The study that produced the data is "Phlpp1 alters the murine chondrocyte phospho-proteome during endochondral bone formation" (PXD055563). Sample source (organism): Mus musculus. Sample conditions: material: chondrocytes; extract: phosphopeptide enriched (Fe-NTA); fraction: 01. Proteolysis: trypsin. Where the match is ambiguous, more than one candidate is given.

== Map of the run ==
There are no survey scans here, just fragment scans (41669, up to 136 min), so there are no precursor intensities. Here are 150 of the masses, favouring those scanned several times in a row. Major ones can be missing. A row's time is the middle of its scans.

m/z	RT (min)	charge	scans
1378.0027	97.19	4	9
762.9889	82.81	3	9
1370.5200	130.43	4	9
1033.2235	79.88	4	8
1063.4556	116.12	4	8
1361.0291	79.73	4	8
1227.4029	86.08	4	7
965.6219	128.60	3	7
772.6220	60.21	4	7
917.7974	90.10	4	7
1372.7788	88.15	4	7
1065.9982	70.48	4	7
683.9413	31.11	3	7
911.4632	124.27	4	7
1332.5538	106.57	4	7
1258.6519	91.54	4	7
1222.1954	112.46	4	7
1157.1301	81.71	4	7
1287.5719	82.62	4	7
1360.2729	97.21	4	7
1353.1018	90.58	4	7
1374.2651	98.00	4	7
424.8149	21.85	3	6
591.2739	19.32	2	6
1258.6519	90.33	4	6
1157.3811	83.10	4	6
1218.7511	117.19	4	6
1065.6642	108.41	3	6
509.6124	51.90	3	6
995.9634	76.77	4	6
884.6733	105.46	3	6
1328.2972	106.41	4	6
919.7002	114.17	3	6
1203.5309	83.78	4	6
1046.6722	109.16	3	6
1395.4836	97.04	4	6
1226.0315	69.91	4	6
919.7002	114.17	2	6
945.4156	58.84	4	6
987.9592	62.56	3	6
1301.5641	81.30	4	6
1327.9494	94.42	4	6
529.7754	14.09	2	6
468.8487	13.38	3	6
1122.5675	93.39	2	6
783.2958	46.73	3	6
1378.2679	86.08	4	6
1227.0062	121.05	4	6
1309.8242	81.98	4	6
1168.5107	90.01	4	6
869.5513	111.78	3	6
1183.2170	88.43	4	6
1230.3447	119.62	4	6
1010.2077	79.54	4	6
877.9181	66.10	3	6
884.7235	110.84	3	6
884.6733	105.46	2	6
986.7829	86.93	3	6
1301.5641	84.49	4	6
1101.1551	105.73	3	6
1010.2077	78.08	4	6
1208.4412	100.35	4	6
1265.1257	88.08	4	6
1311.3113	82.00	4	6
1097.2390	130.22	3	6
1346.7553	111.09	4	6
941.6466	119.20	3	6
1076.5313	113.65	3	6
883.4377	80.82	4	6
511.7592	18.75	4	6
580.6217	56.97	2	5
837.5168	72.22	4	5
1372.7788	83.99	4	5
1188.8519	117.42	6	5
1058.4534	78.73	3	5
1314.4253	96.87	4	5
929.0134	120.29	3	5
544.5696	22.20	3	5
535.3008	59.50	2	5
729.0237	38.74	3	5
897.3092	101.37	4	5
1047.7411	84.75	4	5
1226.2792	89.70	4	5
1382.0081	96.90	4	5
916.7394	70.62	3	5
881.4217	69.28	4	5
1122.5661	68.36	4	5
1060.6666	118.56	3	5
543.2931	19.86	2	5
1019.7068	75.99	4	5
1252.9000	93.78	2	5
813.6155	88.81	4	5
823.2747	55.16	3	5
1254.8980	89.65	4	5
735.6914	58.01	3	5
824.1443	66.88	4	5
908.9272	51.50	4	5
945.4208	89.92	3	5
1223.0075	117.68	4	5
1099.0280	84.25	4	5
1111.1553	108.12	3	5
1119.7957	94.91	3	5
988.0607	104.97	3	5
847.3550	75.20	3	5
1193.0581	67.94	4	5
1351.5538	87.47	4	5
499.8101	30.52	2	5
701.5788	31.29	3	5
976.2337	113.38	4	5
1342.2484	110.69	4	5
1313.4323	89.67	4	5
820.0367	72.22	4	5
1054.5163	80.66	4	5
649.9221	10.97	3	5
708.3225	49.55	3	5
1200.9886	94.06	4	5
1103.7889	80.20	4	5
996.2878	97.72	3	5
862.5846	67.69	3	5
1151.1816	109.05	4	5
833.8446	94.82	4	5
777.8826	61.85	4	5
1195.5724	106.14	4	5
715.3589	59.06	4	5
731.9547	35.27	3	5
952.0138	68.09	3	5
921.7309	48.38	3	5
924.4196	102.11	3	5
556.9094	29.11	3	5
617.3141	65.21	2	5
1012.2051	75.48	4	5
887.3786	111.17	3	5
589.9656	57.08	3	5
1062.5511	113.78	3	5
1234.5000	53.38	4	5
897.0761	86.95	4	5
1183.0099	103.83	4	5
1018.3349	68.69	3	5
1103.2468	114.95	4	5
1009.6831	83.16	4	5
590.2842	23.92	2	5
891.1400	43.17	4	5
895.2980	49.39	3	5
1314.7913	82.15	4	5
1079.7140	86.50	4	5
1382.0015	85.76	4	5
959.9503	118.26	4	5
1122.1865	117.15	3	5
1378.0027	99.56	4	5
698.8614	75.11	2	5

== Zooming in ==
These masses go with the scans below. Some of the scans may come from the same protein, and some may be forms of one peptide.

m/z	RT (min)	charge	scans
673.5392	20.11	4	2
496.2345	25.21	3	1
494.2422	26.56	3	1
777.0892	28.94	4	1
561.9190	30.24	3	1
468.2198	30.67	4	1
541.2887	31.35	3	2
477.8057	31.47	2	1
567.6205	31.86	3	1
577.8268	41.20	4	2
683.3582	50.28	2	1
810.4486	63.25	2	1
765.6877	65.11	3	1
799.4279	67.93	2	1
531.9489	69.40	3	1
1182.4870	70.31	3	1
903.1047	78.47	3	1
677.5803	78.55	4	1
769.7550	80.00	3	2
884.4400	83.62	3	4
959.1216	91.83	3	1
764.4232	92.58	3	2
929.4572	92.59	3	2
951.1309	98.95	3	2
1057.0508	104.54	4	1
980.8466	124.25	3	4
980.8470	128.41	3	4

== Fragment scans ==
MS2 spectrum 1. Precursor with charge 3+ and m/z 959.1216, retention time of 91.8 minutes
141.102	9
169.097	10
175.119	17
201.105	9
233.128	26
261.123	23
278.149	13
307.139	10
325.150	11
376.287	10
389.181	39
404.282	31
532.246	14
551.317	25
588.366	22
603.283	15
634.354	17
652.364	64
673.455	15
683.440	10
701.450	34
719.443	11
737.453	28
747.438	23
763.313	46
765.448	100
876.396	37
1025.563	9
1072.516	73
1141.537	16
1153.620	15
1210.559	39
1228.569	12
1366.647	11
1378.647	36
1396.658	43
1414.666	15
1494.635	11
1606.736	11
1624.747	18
Ion assignments:
y1 +R 175.119
y5 532.246
y6 +A 603.283
y7 +C(cam) 763.313
y8 +I 876.396
y10 +PV 1072.516
y14 1494.635
b1 +(tmtpro)-V 404.282
b2 +M(ox) 551.317
b3 +T 652.364
b4 +I 765.448
b6 +PY 1025.563
b7 +Q 1153.620
y11-H3PO4 1141.537
y12-H3PO4 1228.569
y14-H3PO4 1396.658
y16-H3PO4 1624.747
b3-CH4SO 588.366
b3-H2O 634.354
b4-CH4SO 701.450
b4-H2O 747.438
a1 376.287
a4 737.453
internal-PA-CO 141.102
internal-PA 169.097
internal-PY-CO 233.128
internal-PY 261.123
internal-PYQ 389.181
Peptide matches:
* (tmtpro)-VM(ox)TIPYQPMPASS(ph)PVIC(cam)AGGQDR 95%
Source protein: Poly(rC)-binding protein 1 (Pcbp1, P60335)

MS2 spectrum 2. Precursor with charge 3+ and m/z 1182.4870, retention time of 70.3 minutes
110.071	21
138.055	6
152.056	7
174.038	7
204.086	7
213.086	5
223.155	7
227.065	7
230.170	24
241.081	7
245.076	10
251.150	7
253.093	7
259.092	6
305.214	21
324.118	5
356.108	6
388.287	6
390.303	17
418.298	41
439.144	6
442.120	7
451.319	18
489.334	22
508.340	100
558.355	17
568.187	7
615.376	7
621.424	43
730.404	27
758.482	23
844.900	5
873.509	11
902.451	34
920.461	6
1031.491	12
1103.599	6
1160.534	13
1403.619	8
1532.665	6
Ion assignments:
y1 +K(tmtpro) 451.319
y2 +G 508.340
y3 +L 621.424
y4 +H 758.482
y5 +D 873.509
y7 +TE 1103.599
b1 +(tmtpro)-L 418.298
b2 +A 489.334
y12-H3PO4²⁺ 844.900
b3-H3PO4 558.355
b4-H3PO4 615.376
b5-H3PO4 730.404
b7-H3PO4 902.451
b8-H3PO4 1031.491
b9-H3PO4 1160.534
b11-H3PO4 1403.619
b12-H3PO4 1532.665
a1 390.303
internal-HL-CO 223.155
internal-DE-H2O 227.065
internal-EE-H2O 241.081
internal-DE 245.076
internal-HL 251.150
internal-DH 253.093
internal-EE 259.092
imm H 110.071
intact tag 305.214
Peptide matches:
* (tmtpro)-LAS(ph)GDGDEEQDEET(ph)EDEETEDHLGK(tmtpro) 95%
Source protein: Probable ATP-dependent RNA helicase DDX10 (Ddx10, Q80Y44)

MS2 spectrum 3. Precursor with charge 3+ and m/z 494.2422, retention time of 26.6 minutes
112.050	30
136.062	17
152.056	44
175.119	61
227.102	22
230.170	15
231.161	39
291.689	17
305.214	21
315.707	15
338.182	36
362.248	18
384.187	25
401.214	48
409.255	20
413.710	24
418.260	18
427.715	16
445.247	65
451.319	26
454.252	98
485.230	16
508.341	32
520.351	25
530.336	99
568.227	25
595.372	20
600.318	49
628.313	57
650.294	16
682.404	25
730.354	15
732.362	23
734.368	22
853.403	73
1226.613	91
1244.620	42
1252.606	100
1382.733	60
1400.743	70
Ion assignments:
y1 +R 175.119
y3 +PE 401.214
y7 853.403
b1²⁺ +(tmtpro)-R 231.161
b2 +S(ph) 628.313
y3-NH3 384.187
b2-H3PO4 530.336
a2 600.318
intact tag 305.214
Peptide matches:
* (tmtpro)-RS(ph)PEPEPER 98%
Source protein: Prolyl 3-hydroxylase 2 (P3h2, Q8CG71)

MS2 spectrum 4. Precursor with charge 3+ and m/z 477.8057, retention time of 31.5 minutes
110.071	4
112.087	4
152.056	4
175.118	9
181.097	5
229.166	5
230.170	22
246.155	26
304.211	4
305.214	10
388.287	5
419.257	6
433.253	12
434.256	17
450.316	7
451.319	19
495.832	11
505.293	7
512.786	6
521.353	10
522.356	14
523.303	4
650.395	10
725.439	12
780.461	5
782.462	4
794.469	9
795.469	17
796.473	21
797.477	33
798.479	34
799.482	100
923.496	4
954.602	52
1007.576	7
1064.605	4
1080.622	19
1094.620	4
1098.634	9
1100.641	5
Ion assignments: nothing assigned
Peptide matches: no peptide assigned

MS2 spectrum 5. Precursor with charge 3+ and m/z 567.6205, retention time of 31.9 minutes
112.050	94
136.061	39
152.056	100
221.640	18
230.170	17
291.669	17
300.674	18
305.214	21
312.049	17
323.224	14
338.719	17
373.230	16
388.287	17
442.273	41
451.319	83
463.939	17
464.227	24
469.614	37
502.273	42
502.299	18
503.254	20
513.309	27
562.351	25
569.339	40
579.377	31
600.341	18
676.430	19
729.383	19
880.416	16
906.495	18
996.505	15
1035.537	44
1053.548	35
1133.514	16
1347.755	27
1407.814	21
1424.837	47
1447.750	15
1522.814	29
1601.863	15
Ion assignments:
y1 +K(tmtpro) 451.319
y2 +Q 579.377
y3 +P 676.430
y3²⁺ 338.719
b1 +(tmtpro)-H 442.273
b1²⁺ 221.640
b2 +A 513.309
b3 +S 600.341
b3²⁺ 300.674
b4 +E 729.383
y2-NH3 562.351
y4-H3PO4²⁺ 373.230
y6-H3PO4²⁺ 502.273
b3-H2O²⁺ 291.669
b6-H3PO4²⁺ 464.227
intact tag 305.214
Peptide matches:
* (tmtpro)-HASEES(ph)PQK(tmtpro) 99%
Source protein: Structure-specific endonuclease subunit SLX4 (Slx4, Q6P1D7)

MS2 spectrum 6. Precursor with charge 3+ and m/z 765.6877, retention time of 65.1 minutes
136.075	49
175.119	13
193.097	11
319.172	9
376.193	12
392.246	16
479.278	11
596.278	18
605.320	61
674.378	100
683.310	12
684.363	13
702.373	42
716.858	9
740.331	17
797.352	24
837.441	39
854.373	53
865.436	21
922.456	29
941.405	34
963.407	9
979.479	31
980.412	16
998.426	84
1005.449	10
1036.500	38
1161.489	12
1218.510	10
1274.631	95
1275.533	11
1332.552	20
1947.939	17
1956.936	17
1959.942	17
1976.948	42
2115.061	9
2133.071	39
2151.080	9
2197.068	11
Ion assignments:
y1 +R 175.119
y3 +GS 319.172
y4 +G 376.193
y9 1005.449
y11 +IR 1274.631
b1 +(tmtpro)-S 392.246
b2 +S 479.278
Peptide matches:
* (tmtpro)-SSS(ph)LM(ox)DIREEELEGGSR 85%
* (tmtpro)-SS(ph)SLM(ox)DIREEELEGGSR 5%
Source protein: Alsin (Als2, Q920R0)

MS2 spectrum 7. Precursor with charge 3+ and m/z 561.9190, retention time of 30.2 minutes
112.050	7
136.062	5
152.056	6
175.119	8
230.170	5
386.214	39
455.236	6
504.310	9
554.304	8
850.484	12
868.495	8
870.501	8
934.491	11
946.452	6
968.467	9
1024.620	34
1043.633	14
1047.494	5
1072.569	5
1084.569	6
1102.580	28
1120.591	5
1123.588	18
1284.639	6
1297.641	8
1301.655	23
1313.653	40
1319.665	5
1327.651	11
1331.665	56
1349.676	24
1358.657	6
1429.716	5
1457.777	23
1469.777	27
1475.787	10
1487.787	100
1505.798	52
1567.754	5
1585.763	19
Ion assignments:
y1 +R 175.119
y4 +PGG 386.214
y5-H3PO4 455.236
y6-H3PO4 554.304
b6-H3PO4 934.491
Peptide matches:
* (tmtpro)-T(ph)SSSERVS(ph)PGGR 30%
* (tmtpro)-TS(ph)SSERVS(ph)PGGR 30%
* (tmtpro)-TSS(ph)SERVS(ph)PGGR 15%
* (tmtpro)-TSSS(ph)ERVS(ph)PGGR 10%
Source protein: Echinoderm microtubule-associated protein-like 1 (Eml1, Q05BC3)

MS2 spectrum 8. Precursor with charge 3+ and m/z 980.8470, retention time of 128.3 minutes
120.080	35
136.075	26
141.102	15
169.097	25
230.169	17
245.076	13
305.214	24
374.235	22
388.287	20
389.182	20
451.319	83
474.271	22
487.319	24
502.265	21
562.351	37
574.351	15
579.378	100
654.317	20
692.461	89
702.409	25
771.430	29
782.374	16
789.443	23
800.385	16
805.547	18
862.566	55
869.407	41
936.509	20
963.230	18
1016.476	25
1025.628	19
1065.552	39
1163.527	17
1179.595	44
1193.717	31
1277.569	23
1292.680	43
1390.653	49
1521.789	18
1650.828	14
Ion assignments:
y1 +K(tmtpro) 451.319
y2 +Q 579.378
y3 +I 692.461
y4 +L 805.547
y5 +G 862.566
y6 +Y 1025.628
y8 +PA 1193.717
b4 800.385
b7 +SFE 1163.527
b8 +N 1277.569
b9 +L 1390.653
y2-NH3 562.351
b2-H3PO4 487.319
b3-H3PO4 574.351
b3-H2O 654.317
b4-H3PO4 702.409
b4-H2O 782.374
b5-H3PO4 789.443
b5-H2O 869.407
b6-H3PO4 936.509
b6-H2O 1016.476
b7-H3PO4 1065.552
b8-H3PO4 1179.595
b9-H3PO4 1292.680
internal-PA-CO 141.102
internal-PA 169.097
internal-DE 245.076
internal-PAYG 389.182
internal-PAYGL 502.265
imm F 120.080
imm Y 136.075
intact tag 305.214
Peptide matches:
* (tmtpro)-S(ph)LSQSFENLLDEPAYGLIQK(tmtpro) 99%
Source protein: TBC1 domain family member 15 (Tbc1d15, Q9CXF4)

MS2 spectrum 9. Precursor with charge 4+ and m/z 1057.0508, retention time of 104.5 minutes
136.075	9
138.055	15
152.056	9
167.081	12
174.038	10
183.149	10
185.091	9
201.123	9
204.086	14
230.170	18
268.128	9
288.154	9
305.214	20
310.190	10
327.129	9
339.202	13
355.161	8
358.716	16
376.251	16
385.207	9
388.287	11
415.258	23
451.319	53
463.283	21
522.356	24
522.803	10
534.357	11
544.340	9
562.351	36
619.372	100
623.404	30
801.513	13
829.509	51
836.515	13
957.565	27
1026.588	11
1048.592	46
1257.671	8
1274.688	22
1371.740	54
Ion assignments:
y1 +K(tmtpro) 451.319
y2 +A 522.356
y3 +T 623.404
y5 +NV 836.515
y7 +PD 1048.592
y9 +PE 1274.688
y10 +P 1371.740
b1 +(tmtpro)-A 376.251
b2 +S 463.283
b3 +V 562.351
b4 +G 619.372
b6 +PL 829.509
b7 +Q 957.565
b3-H2O 544.340
b8-H2O 1026.588
b11-H2O 1257.671
a3 534.357
a6 801.513
internal-PS-H2O 167.081
internal-PS 185.091
internal-VT 201.123
internal-SVT 288.154
internal-PDN 327.129
internal-PLQ 339.202
internal-SVTP 385.207
intact tag 305.214
Peptide matches:
* (tmtpro)-ASVGPLQSGSSVTPSIS(ph)PSTSTLQLSPPEPDNVTAK(tmtpro) 20%
* (tmtpro)-ASVGPLQSGSSVT(ph)PSISPSTSTLQLSPPEPDNVTAK(tmtpro) 15%
* (tmtpro)-ASVGPLQSGSSVTPSISPSTSTLQLS(ph)PPEPDNVTAK(tmtpro) 15%
* (tmtpro)-ASVGPLQSGS(ph)SVTPSISPSTSTLQLSPPEPDNVTAK(tmtpro) 10%
* other 40%
Source protein: Zinc finger protein 280D (Znf280d, Q68FE8), if the peptide is right

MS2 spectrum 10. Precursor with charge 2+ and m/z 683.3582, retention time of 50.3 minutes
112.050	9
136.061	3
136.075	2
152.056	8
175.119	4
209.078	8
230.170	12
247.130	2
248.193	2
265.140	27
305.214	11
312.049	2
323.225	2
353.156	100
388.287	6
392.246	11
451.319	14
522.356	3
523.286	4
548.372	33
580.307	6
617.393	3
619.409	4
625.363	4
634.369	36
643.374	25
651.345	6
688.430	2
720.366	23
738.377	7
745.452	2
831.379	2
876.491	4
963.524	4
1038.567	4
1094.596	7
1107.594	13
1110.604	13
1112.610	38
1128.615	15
Ion assignments:
y1 +K(tmtpro) 451.319
y2 +P 548.372
b1 +(tmtpro)-S 392.246
b2 +M 523.286
b3 +G 580.307
b4 +A 651.345
y3-H3PO4 617.393
y4-H3PO4 688.430
y5-H3PO4 745.452
y6-H3PO4 876.491
b5-H3PO4 720.366
parent-H3PO4²⁺ 634.369
intact tag 305.214
Peptide matches:
* (tmtpro)-SMGAS(ph)PK(tmtpro) 99%
Source protein: E3 ubiquitin-protein ligase HECW2 (Hecw2, Q6I6G8)

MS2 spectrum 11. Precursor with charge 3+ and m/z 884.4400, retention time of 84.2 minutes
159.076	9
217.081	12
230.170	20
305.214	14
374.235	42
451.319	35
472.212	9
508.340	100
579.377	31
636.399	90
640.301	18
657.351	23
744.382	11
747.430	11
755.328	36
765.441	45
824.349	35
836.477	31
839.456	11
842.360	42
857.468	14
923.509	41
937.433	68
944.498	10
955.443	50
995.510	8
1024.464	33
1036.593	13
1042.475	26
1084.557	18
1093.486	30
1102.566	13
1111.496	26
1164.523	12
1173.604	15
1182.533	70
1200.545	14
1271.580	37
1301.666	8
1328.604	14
Ion assignments:
y1 +K(tmtpro) 451.319
y2 +G 508.340
y3 +A 579.377
y4 +G 636.399
y5 +E 765.441
y6 +A 836.477
y7 +S 923.509
y8 +L 1036.593
b1 +(tmtpro)-S(ph) 472.212
b3 +PA 640.301
b4 +D 755.328
b5 +S 842.360
b6 +L 955.443
b7 +S 1042.475
b9 +SA 1200.545
b10 +A 1271.580
b11 +G 1328.604
y5-H2O 747.430
b4-H3PO4 657.351
b5-H3PO4 744.382
b5-H2O 824.349
b6-H3PO4 857.468
b6-H2O 937.433
b7-H3PO4 944.498
b7-H2O 1024.464
b8-H2O 1111.496
b9-H3PO4 1102.566
b9-H2O 1182.533
b10-H3PO4 1173.604
b12-H3PO4 1301.666
internal-SA 159.076
internal-SE 217.081
intact tag 305.214
Peptide matches:
* (tmtpro)-S(ph)PADSLSSAAGASELSAEGAGK(tmtpro) 99%
Source protein: Interferon regulatory factor 2-binding protein 2 (Irf2bp2, E9Q1P8)

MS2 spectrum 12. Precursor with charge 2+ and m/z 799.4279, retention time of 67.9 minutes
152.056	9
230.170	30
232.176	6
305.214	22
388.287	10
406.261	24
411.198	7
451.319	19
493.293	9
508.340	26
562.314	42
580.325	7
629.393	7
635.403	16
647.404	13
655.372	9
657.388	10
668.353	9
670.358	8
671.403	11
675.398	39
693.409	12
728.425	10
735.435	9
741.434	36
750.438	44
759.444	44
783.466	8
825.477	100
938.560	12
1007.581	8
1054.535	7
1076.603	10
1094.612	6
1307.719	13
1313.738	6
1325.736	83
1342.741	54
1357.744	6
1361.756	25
Ion assignments:
y1 +K(tmtpro) 451.319
y2 +G 508.340
y3 +Y 671.403
y4 +G 728.425
y5 +P 825.477
y6 +L 938.560
b1 +(tmtpro)-T 406.261
b2 +S 493.293
y7-H3PO4 1007.581
y8-H3PO4 1094.612
b3-H3PO4 562.314
b4-H3PO4 675.398
parent-H3PO4²⁺ 750.438
intact tag 305.214
Peptide matches:
* (tmtpro)-TSS(ph)LPGYGK(tmtpro) 99%
Source protein: Actin-binding LIM protein 1 (Ablim1, Q8K4G5)

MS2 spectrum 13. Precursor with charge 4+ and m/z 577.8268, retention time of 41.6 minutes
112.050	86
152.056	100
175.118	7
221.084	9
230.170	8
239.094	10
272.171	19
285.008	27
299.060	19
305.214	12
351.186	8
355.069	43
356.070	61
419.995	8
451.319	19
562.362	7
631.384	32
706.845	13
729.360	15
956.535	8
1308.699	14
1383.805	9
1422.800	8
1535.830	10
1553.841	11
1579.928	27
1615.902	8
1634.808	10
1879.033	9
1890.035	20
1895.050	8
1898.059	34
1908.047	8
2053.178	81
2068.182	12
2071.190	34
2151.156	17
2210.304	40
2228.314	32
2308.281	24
Ion assignments:
y1 +K(tmtpro) 451.319
y6 1383.805
y8 +PV 1579.928
b2 +(tmtpro)-TR 562.362
b3 +S(ph) 729.360
b3-H3PO4 631.384
parent 2308.281
intact tag 305.214
Peptide matches:
* (tmtpro)-TRS(ph)PVEK(tmtpro)ENQK(tmtpro) 90%
Source protein: Peptidyl-prolyl cis-trans isomerase G (Ppig, A2AR02)

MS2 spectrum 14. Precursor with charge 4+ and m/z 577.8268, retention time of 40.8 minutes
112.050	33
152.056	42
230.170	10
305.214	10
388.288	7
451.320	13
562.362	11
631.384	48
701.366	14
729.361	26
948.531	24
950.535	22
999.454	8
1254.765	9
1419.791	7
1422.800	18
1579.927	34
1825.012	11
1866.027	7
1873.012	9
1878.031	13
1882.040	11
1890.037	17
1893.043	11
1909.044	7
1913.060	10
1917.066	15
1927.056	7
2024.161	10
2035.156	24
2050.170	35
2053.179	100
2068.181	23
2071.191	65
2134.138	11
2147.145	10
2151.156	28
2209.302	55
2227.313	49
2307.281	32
Same precursor as scan 13. Recurring here: scan 13's b2, b3, y1 and y8.
Ion assignments:
y1 +K(tmtpro) 451.320
y5 1254.765
y8 +PVE 1579.927
b2 +(tmtpro)-TR 562.362
b3 +S(ph) 729.361
b3-H3PO4 631.384
a3 701.366
intact tag 305.214
Peptide matches:
* (tmtpro)-TRS(ph)PVEK(tmtpro)ENQK(tmtpro) 90%
Source protein: Peptidyl-prolyl cis-trans isomerase G (Ppig, A2AR02)

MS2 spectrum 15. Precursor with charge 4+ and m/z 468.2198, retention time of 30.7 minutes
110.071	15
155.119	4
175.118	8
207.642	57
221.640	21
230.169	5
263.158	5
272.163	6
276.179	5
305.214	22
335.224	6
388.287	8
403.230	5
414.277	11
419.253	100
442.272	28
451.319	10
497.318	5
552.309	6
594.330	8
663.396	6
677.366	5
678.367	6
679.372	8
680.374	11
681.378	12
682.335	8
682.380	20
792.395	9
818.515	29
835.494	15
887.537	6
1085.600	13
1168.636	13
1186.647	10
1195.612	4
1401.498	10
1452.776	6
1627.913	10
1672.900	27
Ion assignments:
y1 +K(tmtpro) 451.319
y4 +PNR 818.515
b1 +(tmtpro)-H 442.272
b1²⁺ 221.640
y5-H3PO4 887.537
a1 414.277
imm H 110.071
intact tag 305.214
Peptide matches:
* (tmtpro)-HM(ox)S(ph)ES(ph)PNRK(tmtpro) 99%
Source protein: Peptidyl-prolyl cis-trans isomerase G (Ppig, A2AR02)

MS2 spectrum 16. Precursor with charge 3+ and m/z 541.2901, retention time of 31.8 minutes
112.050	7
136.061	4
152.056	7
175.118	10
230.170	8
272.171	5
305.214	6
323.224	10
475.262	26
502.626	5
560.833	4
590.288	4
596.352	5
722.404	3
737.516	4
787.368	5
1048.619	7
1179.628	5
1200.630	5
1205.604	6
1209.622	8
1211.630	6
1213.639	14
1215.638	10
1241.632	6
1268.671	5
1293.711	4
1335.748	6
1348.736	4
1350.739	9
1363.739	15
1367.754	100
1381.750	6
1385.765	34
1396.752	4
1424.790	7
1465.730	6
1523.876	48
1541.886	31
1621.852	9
Ion assignments:
y1 +R 175.118
y5 475.262
y6 +D 590.288
b1 +(tmtpro)-K(tmtpro) 737.516
y9-H3PO4 787.368
b6-H2O 1200.630
b6-H3PO4²⁺ 560.833
b7-H3PO4²⁺ 596.352
parent 1621.852
intact tag 305.214
Peptide matches:
* (tmtpro)-K(tmtpro)AGS(ph)DAAASR 90%
Source protein: Large ribosomal subunit protein eL6 (Rpl6, P47911)

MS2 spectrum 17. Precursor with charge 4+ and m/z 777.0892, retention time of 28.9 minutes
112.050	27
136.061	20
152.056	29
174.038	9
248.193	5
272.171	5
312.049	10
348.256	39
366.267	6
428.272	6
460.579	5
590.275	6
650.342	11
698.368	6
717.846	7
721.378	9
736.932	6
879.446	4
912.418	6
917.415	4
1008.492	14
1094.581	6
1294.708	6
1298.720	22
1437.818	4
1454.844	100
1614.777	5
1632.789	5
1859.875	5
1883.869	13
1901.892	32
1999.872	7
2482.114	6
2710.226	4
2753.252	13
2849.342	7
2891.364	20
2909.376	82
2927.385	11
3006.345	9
Ion assignments:
y2 +PR 272.171
y3 +R 428.272
y10 1094.581
y12³⁺ +RE 460.579
b5 650.342
b6 +A 721.378
b8 +TG 879.446
b9 +E 1008.492
y18-H3PO4 1999.872
Peptide matches:
* (tmtpro)-GGSSGATGEPGDS(ph)S(ph)DREPGRPSGDRPR 70%
* (tmtpro)-GGSSGATGEPGDS(ph)SDREPGRPS(ph)GDRPR 10%
* (tmtpro)-GGSSGATGEPGDSS(ph)DREPGRPS(ph)GDRPR 10%
Source protein: Fibrosin (Fbrs, A0A1N9PTV1)

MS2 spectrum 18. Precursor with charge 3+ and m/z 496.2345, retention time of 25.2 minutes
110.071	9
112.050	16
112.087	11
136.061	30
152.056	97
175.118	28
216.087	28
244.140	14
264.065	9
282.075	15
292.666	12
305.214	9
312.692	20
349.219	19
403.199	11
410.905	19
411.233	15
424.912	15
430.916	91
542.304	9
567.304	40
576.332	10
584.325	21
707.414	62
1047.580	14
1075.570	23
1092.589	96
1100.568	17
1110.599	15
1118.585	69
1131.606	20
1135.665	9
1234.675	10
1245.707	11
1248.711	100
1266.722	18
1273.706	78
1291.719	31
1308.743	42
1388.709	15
Ion assignments:
y1 +R 175.118
b2²⁺ +(tmtpro)-YR 312.692
b3²⁺ +T(ph) 403.199
y2-H3PO4 244.140
y5-H3PO4 584.325
y5-H3PO4²⁺ 292.666
b3-H3PO4 707.414
imm R-NH3 112.087
intact tag 305.214
Peptide matches:
* (tmtpro)-YRT(ph)PSRS(ph)R 70%
* (tmtpro)-YRT(ph)PS(ph)RSR 20%
Source protein: Peptidyl-prolyl cis-trans isomerase G (Ppig, A2AR02)

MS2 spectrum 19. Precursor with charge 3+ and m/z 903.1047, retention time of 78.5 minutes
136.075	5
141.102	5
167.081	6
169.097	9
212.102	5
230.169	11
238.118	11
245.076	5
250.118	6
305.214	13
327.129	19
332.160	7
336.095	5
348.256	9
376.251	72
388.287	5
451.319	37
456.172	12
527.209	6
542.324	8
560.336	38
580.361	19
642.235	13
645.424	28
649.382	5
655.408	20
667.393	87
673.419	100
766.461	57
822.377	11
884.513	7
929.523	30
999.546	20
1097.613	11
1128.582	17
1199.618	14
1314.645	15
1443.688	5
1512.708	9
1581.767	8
Ion assignments:
y1 +K(tmtpro) 451.319
y2 +E 580.361
y3 +S 667.393
y4 +V 766.461
y5 +Y 929.523
y7 +PA 1097.613
b1 +(tmtpro)-A 376.251
b3 +PS 560.336
b4 +L 673.419
b6 +PN 884.513
b7 +D 999.546
b8 +E 1128.582
b9 +A 1199.618
b10 +D 1314.645
b11 +E 1443.688
y3-H2O 649.382
b3-H2O 542.324
b4-H2O 655.408
b12-H3PO4 1512.708
a1 348.256
a4 645.424
internal-PA-CO 141.102
internal-PA 169.097
internal-PN 212.102
internal-DE 245.076
internal-PND 327.129
internal-PAY 332.160
internal-S(ph)PA 336.095
internal-PNDE 456.172
internal-PNDEA 527.209
internal-PNDEAD 642.235
imm Y 136.075
intact tag 305.214
Peptide matches:
* (tmtpro)-APSLPNDEADES(ph)PAYVSEK(tmtpro) 99%
Source protein: Probable ATP-dependent RNA helicase DDX10 (Ddx10, Q80Y44)

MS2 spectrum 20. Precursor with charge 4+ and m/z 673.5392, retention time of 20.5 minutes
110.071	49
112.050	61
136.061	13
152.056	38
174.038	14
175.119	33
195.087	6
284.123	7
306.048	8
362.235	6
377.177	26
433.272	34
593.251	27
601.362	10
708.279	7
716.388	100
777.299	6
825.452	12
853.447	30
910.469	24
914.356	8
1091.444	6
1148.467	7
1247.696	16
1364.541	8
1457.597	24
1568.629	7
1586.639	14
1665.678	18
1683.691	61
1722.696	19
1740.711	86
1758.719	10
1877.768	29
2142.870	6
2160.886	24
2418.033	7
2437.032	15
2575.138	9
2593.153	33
Ion assignments:
y1 +R 175.119
y3 +SD 377.177
y5 +TD 593.251
y6 +D 708.279
y22³⁺ 777.299
b1 +(tmtpro)-G 362.235
b2 +A 433.272
b4 +PA 601.362
b5 +D 716.388
b6 +H 853.447
b7 +G 910.469
y8-H3PO4 914.356
y14-H3PO4 1457.597
y15-H3PO4 1586.639
y16-H3PO4 1683.691
y17-H3PO4 1740.711
y18-H3PO4 1877.768
y21-H3PO4 2160.886
a6 825.452
internal-HG 195.087
internal-PAD 284.123
imm H 110.071
Peptide matches:
* (tmtpro)-GAPADHGPEGSGGERHS(ph)DTDSDR 90%
* (tmtpro)-GAPADHGPEGS(ph)GGERHSDTDSDR 10%
Source protein: Translocation protein SEC62 (Sec62, Q8BU14)

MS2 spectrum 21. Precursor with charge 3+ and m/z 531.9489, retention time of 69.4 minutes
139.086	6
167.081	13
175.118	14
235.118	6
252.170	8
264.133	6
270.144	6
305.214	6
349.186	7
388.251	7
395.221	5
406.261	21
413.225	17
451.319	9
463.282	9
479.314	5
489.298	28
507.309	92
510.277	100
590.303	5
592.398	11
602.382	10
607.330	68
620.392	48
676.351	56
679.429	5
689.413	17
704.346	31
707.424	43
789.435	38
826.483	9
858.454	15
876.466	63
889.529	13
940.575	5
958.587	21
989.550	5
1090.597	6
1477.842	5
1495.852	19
Ion assignments:
y1 +R 175.118
y3 +HT 413.225
y4 +P 510.277
y5 +P 607.330
b1 +(tmtpro)-T 406.261
b2 +T 507.309
b3 +L 620.392
b4 +S 707.424
y5-NH3 590.303
y6-H3PO4 676.351
y7-H3PO4 789.435
y8-H3PO4 876.466
y9-H3PO4 989.550
y10-H3PO4 1090.597
b2-H2O 489.298
b3-H2O 602.382
b4-H2O 689.413
b6-H3PO4 889.529
a2 479.314
a3 592.398
a4 679.429
internal-PH 235.118
intact tag 305.214
Peptide matches:
* (tmtpro)-TTLSLS(ph)PPHTR 99%
Source protein: DNA polymerase lambda (Poll, Q9QXE2)

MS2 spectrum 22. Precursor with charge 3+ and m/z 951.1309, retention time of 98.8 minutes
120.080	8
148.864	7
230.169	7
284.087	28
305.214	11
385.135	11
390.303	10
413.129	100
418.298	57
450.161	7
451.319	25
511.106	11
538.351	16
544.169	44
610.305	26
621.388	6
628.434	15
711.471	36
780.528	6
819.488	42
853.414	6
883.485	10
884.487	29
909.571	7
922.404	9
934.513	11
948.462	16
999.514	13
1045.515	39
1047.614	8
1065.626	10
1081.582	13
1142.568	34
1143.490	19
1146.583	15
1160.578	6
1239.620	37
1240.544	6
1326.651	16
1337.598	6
Ion assignments:
y5 610.305
y10 1143.490
y11 +P 1240.544
y12 +P 1337.598
b1 +(tmtpro)-I 418.298
b3 +PI 628.434
y9-H3PO4 948.462
y10-H3PO4 1045.515
y11-H3PO4 1142.568
y12-H3PO4 1239.620
y13-H3PO4 1326.651
b4-H3PO4 711.471
b6-H3PO4 909.571
a1 390.303
imm F 120.080
intact tag 305.214
Peptide matches:
* (tmtpro)-IPIT(ph)PTSSFVSPPPPTAS(ph)PHSNR 70%
* (tmtpro)-IPIT(ph)PTSSFVSPPPPT(ph)ASPHSNR 5%
* other 25%
Source protein: Interferon regulatory factor 2-binding protein 2 (Irf2bp2, E9Q1P8), if the peptide is right

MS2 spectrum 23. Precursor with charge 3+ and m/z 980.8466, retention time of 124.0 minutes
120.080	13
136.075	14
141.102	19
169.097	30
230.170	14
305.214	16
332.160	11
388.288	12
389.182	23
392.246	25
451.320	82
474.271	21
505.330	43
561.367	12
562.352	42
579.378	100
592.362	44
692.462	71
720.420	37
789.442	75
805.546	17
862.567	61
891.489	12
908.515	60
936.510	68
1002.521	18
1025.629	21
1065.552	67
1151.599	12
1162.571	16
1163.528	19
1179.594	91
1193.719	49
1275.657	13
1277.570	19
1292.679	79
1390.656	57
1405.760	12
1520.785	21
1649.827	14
Same precursor as scan 8, but 4 min earlier. A modification may sit on another residue here, which would move the fragments between the two sites. The peaks in common include scan 8's b9, y1, y2, y3, y4, y5, y6 and y8.
Ion assignments:
y1 +K(tmtpro) 451.320
y2 +Q 579.378
y3 +I 692.462
y4 +L 805.546
y5 +G 862.567
y6 +Y 1025.629
y8 +PA 1193.719
b1 +(tmtpro)-S 392.246
b2 +L 505.330
b3 +S 592.362
b4 +Q 720.420
b7 +S(ph)FE 1163.528
b8 +N 1277.570
b9 +L 1390.656
y2-H2O 561.367
y2-NH3 562.352
b5-H3PO4 789.442
b6-H3PO4 936.510
b7-H3PO4 1065.552
b8-H3PO4 1179.594
b9-H3PO4 1292.679
b10-H3PO4 1405.760
b11-H3PO4 1520.785
b12-H3PO4 1649.827
internal-PA-CO 141.102
internal-PA 169.097
internal-PAY 332.160
internal-PAYG 389.182
imm F 120.080
imm Y 136.075
intact tag 305.214
Peptide matches:
* (tmtpro)-SLSQS(ph)FENLLDEPAYGLIQK(tmtpro) 99%
Source protein: TBC1 domain family member 15 (Tbc1d15, Q9CXF4)

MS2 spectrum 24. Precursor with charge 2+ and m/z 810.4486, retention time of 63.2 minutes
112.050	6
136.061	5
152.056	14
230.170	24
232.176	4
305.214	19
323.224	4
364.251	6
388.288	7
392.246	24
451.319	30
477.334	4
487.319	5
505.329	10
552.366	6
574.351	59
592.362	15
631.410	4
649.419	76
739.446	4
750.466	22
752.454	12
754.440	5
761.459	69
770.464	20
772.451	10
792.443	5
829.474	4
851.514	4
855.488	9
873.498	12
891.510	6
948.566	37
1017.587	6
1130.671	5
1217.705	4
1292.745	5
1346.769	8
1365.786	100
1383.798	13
Ion assignments:
y1 +K(tmtpro) 451.319
y2 +T 552.366
y3 +P 649.419
y4 +T 750.466
y5 +T 851.514
y6 +P 948.566
b1 +(tmtpro)-S 392.246
b2 +L 505.329
y3-H2O 631.410
y7-H3PO4 1017.587
y8-H3PO4 1130.671
b2-H2O 487.319
b3-H3PO4 574.351
b5-H3PO4 772.451
b6-H3PO4 873.498
a1 364.251
a2 477.334
parent-H3PO4²⁺ 761.459
intact tag 305.214
Peptide matches:
* (tmtpro)-SLS(ph)PTTPTK(tmtpro) 99%
Source protein: Structure-specific endonuclease subunit SLX4 (Slx4, Q6P1D7)

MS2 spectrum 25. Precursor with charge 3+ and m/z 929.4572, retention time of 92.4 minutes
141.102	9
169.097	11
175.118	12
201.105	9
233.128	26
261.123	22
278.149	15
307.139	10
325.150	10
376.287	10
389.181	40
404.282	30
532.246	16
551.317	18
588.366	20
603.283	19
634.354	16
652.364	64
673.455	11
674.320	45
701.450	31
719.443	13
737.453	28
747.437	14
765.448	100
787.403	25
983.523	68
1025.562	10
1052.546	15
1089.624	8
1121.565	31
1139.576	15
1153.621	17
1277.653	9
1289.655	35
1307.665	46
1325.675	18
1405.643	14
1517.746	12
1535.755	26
Ion assignments:
y1 +R 175.118
y5 532.246
y6 +A 603.283
y14 1405.643
b1 +(tmtpro)-V 404.282
b2 +M(ox) 551.317
b3 +T 652.364
b4 +I 765.448
b6 +PY 1025.562
b7 +Q 1153.621
b3-CH4SO 588.366
b3-H2O 634.354
b4-CH4SO 701.450
b4-H2O 747.437
b7-CH4SO 1089.624
a1 376.287
a4 737.453
internal-PYQ 389.181
Peptide matches:
* (tmtpro)-VM(ox)TIPYQPMPASSPVIC(triox)AGGQDR 35%
* other 65%
Source protein: Poly(rC)-binding protein 1 (Pcbp1, P60335), if the peptide is right

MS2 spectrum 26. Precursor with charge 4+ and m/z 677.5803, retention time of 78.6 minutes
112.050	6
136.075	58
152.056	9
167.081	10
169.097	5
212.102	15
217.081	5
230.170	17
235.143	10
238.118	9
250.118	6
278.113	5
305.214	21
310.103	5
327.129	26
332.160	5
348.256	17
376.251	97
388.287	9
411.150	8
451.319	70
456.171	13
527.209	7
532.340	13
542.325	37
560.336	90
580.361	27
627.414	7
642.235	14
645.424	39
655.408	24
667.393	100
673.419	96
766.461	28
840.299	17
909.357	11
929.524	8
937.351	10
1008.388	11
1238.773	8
The same neutral mass as scan 19, in a different charge state and at about the same time. The peaks in common include that scan's b1, b3, b4, y1, y2, y3, y4 and y5.
Ion assignments:
y1 +K(tmtpro) 451.319
y2 +E 580.361
y3 +S 667.393
y4 +V 766.461
y5 +Y 929.524
b1 +(tmtpro)-A 376.251
b3 +PS 560.336
b4 +L 673.419
b3-H2O 542.325
b4-H2O 655.408
a1 348.256
a3 532.340
a4 645.424
internal-PA 169.097
internal-PN 212.102
internal-SE 217.081
internal-PND 327.129
internal-PAY 332.160
internal-PNDE 456.171
internal-PNDEA 527.209
internal-PNDEAD 642.235
imm Y 136.075
intact tag 305.214
Peptide matches:
* (tmtpro)-APSLPNDEADES(ph)PAYVSEK(tmtpro) 90%
Source protein: Probable ATP-dependent RNA helicase DDX10 (Ddx10, Q80Y44)

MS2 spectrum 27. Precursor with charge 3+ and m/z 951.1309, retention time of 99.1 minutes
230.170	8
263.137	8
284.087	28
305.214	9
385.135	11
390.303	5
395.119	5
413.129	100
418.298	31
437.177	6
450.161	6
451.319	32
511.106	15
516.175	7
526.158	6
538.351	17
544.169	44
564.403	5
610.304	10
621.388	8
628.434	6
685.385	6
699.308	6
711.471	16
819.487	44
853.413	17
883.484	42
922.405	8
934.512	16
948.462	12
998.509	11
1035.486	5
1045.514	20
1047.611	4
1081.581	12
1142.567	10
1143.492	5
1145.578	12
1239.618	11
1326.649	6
Ion assignments:
y5 610.304
y10 1143.492
b1 +(tmtpro)-I 418.298
b3 +PI 628.434
y9-H3PO4 948.462
y10-H3PO4 1045.514
y11-H3PO4 1142.567
y12-H3PO4 1239.618
y13-H3PO4 1326.649
b4-H3PO4 711.471
a1 390.303
intact tag 305.214
Peptide matches:
* (tmtpro)-IPIT(ph)PTSSFVSPPPPTAS(ph)PHSNR 65%
* (tmtpro)-IPIT(ph)PTSSFVSPPPPT(ph)ASPHSNR 5%
* (tmtpro)-IPITPTS(ph)SFVSPPPPTAS(ph)PHSNR 5%
* other 25%
Source protein: Interferon regulatory factor 2-binding protein 2 (Irf2bp2, E9Q1P8), if the peptide is right

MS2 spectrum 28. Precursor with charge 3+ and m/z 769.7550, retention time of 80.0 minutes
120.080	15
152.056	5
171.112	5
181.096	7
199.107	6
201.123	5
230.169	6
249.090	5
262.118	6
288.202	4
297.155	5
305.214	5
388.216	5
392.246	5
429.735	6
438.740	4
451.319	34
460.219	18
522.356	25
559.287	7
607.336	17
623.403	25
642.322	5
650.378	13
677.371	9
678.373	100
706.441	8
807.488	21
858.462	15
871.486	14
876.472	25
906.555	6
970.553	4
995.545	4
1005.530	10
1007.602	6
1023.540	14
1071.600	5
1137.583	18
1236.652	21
Ion assignments:
y1 +K(tmtpro) 451.319
y2 +A 522.356
y3 +T 623.403
y5 +TM(ox) 871.486
y6 +V 970.553
y7 +T 1071.600
b1 +(tmtpro)-S 392.246
b4 +TGG 607.336
b5 +A 678.373
b7 +PT 876.472
b8 +F 1023.540
b9 +N 1137.583
b10 +V 1236.652
y4-CH4SO 706.441
y5-CH4SO 807.488
y6-CH4SO 906.555
y7-CH4SO 1007.602
b7-H2O 858.462
b8-H2O 1005.530
a5 650.378
a8 995.545
internal-PT-CO 171.112
internal-PT-H2O 181.096
internal-PT 199.107
internal-VT 201.123
internal-TM(ox) 249.090
internal-FN 262.118
internal-PTFN 460.219
internal-PTFNV 559.287
imm F 120.080
intact tag 305.214
Peptide matches:
* (tmtpro)-STGGAPTFNVTVTM(ox)TAK(tmtpro) 99%
Source protein: Profilin-1 (Pfn1, P62962)

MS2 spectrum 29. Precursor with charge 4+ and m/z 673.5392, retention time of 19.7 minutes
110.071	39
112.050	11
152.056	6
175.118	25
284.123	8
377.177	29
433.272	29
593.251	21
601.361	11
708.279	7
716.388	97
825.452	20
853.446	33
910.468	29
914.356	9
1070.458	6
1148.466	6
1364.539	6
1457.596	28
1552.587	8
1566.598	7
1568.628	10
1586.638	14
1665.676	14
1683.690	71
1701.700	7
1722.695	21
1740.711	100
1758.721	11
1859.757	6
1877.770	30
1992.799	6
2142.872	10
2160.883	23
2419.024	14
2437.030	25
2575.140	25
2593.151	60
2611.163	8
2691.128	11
Same precursor as scan 20. The peaks in common include that scan's b4, b5, b6, b7, y1, y3, y5 and y6.
Ion assignments:
y1 +R 175.118
y3 +SD 377.177
y5 +TD 593.251
y6 +D 708.279
b2 +(tmtpro)-GA 433.272
b4 +PA 601.361
b5 +D 716.388
b6 +H 853.446
b7 +G 910.468
y8-H3PO4 914.356
y9-H3PO4 1070.458
y14-H3PO4 1457.596
y15-H3PO4 1586.638
y16-H3PO4 1683.690
y17-H3PO4 1740.711
y18-H3PO4 1877.770
y19-H3PO4 1992.799
y21-H3PO4 2160.883
b22-H3PO4 2419.024
a6 825.452
parent 2691.128
internal-PAD 284.123
imm H 110.071
Peptide matches:
* (tmtpro)-GAPADHGPEGSGGERHS(ph)DTDSDR 90%
* (tmtpro)-GAPADHGPEGS(ph)GGERHSDTDSDR 10%
Source protein: Translocation protein SEC62 (Sec62, Q8BU14)

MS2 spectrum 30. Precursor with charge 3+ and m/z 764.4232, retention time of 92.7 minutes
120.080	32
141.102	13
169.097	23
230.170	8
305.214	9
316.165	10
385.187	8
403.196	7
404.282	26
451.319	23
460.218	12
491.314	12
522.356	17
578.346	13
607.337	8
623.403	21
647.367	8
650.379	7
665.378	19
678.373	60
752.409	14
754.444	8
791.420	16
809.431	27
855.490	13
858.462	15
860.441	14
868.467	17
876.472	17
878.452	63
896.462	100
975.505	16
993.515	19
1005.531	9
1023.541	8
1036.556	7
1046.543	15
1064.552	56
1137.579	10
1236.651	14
Against scan 28, this peptide measures about 16.00 Da lighter. Recurring here: that scan's b5, b7, b8, b9, b10, y1, y2 and y3. Moved by the same mass: that scan's y5 to 855.490.
Ion assignments:
y1 +K(tmtpro) 451.319
y2 +A 522.356
y3 +T 623.403
y4 +M 754.444
y5 +T 855.490
b4 607.337
b5 +A 678.373
b7 +PT 876.472
b8 +F 1023.541
b9 +N 1137.579
b10 +V 1236.651
b7-H2O 858.462
b8-H2O 1005.531
a5 650.379
internal-PTFN 460.218
imm F 120.080
intact tag 305.214
Peptide matches:
* (tmtpro)-STGGAPTFNVTVTMTAK(tmtpro) 99%
Source protein: Profilin-1 (Pfn1, P62962)

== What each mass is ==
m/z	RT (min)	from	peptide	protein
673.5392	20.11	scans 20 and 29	(tmtpro)-GAPADHGPEGSGGERHS(ph)DTDSDR (site uncertain)	Sec62
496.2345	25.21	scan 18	(tmtpro)-YRT(ph)PSRS(ph)R (site uncertain)	Ppig
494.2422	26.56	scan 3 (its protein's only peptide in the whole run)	(tmtpro)-RS(ph)PEPEPER	P3h2 (rests on one peptide)
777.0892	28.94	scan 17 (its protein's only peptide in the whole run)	(tmtpro)-GGSSGATGEPGDS(ph)S(ph)DREPGRPSGDRPR (site uncertain)	Fbrs (rests on one peptide)
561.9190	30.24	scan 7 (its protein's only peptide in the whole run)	(tmtpro)-T(ph)SSSERVS(ph)PGGR (site uncertain)	Eml1 (rests on one peptide)
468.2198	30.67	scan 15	(tmtpro)-HM(ox)S(ph)ES(ph)PNRK(tmtpro)	Ppig
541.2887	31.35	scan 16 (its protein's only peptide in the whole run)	(tmtpro)-K(tmtpro)AGS(ph)DAAASR	Rpl6 (rests on one peptide)
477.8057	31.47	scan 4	unlabelled	-
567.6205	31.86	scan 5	(tmtpro)-HASEES(ph)PQK(tmtpro)	Slx4
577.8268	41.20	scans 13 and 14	(tmtpro)-TRS(ph)PVEK(tmtpro)ENQK(tmtpro)	Ppig
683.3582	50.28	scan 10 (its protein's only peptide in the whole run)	(tmtpro)-SMGAS(ph)PK(tmtpro)	Hecw2 (rests on one peptide)
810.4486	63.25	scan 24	(tmtpro)-SLS(ph)PTTPTK(tmtpro)	Slx4
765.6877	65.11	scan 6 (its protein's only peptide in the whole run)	(tmtpro)-SSS(ph)LM(ox)DIREEELEGGSR (site uncertain)	Als2 (rests on one peptide)
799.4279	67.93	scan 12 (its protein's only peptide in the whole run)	(tmtpro)-TSS(ph)LPGYGK(tmtpro)	Ablim1 (rests on one peptide)
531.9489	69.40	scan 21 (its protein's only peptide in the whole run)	(tmtpro)-TTLSLS(ph)PPHTR	Poll (rests on one peptide)
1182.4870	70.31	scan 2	(tmtpro)-LAS(ph)GDGDEEQDEET(ph)EDEETEDHLGK(tmtpro)	Ddx10
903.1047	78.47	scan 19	(tmtpro)-APSLPNDEADES(ph)PAYVSEK(tmtpro)	Ddx10
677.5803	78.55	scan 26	(tmtpro)-APSLPNDEADES(ph)PAYVSEK(tmtpro)	Ddx10
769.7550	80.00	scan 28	(tmtpro)-STGGAPTFNVTVTM(ox)TAK(tmtpro)	Pfn1
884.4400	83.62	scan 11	(tmtpro)-S(ph)PADSLSSAAGASELSAEGAGK(tmtpro)	Irf2bp2
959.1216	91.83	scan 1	(tmtpro)-VM(ox)TIPYQPMPASS(ph)PVIC(cam)AGGQDR	Pcbp1
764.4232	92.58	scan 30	(tmtpro)-STGGAPTFNVTVTMTAK(tmtpro)	Pfn1
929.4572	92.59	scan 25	(tmtpro)-VM(ox)TIPYQPMPASSPVIC(triox)AGGQDR (only a guess)	Pcbp1, if the peptide is right
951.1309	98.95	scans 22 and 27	(tmtpro)-IPIT(ph)PTSSFVSPPPPTAS(ph)PHSNR (uncertain)	Irf2bp2, if the peptide is right
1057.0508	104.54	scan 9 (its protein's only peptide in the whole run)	(tmtpro)-ASVGPLQSGSSVTPSIS(ph)PSTSTLQLSPPEPDNVTAK(tmtpro) (only a guess)	Znf280d, if the peptide is right (rests on one peptide)
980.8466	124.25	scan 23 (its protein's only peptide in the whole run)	(tmtpro)-SLSQS(ph)FENLLDEPAYGLIQK(tmtpro)	Tbc1d15 (rests on one peptide)
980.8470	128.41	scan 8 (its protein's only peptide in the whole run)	(tmtpro)-S(ph)LSQSFENLLDEPAYGLIQK(tmtpro)	Tbc1d15 (rests on one peptide)

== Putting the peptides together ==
- Scans 2, 19 and 26: 2 peptides of Probable ATP-dependent RNA helicase DDX10 (Ddx10, Q80Y44). These scans cover residues 538-556 and 574-598 of its 875 residues.
- Scans 5 and 24: 2 peptides of Structure-specific endonuclease subunit SLX4 (Slx4, Q6P1D7). These scans cover residues 52-60 and 878-886 of its 1565 residues.
- Scans 13, 14, 15 and 18: 3 peptides of Peptidyl-prolyl cis-trans isomerase G (Ppig, A2AR02). These scans cover residues 339-346, 409-417 and 712-722 of its 752 residues.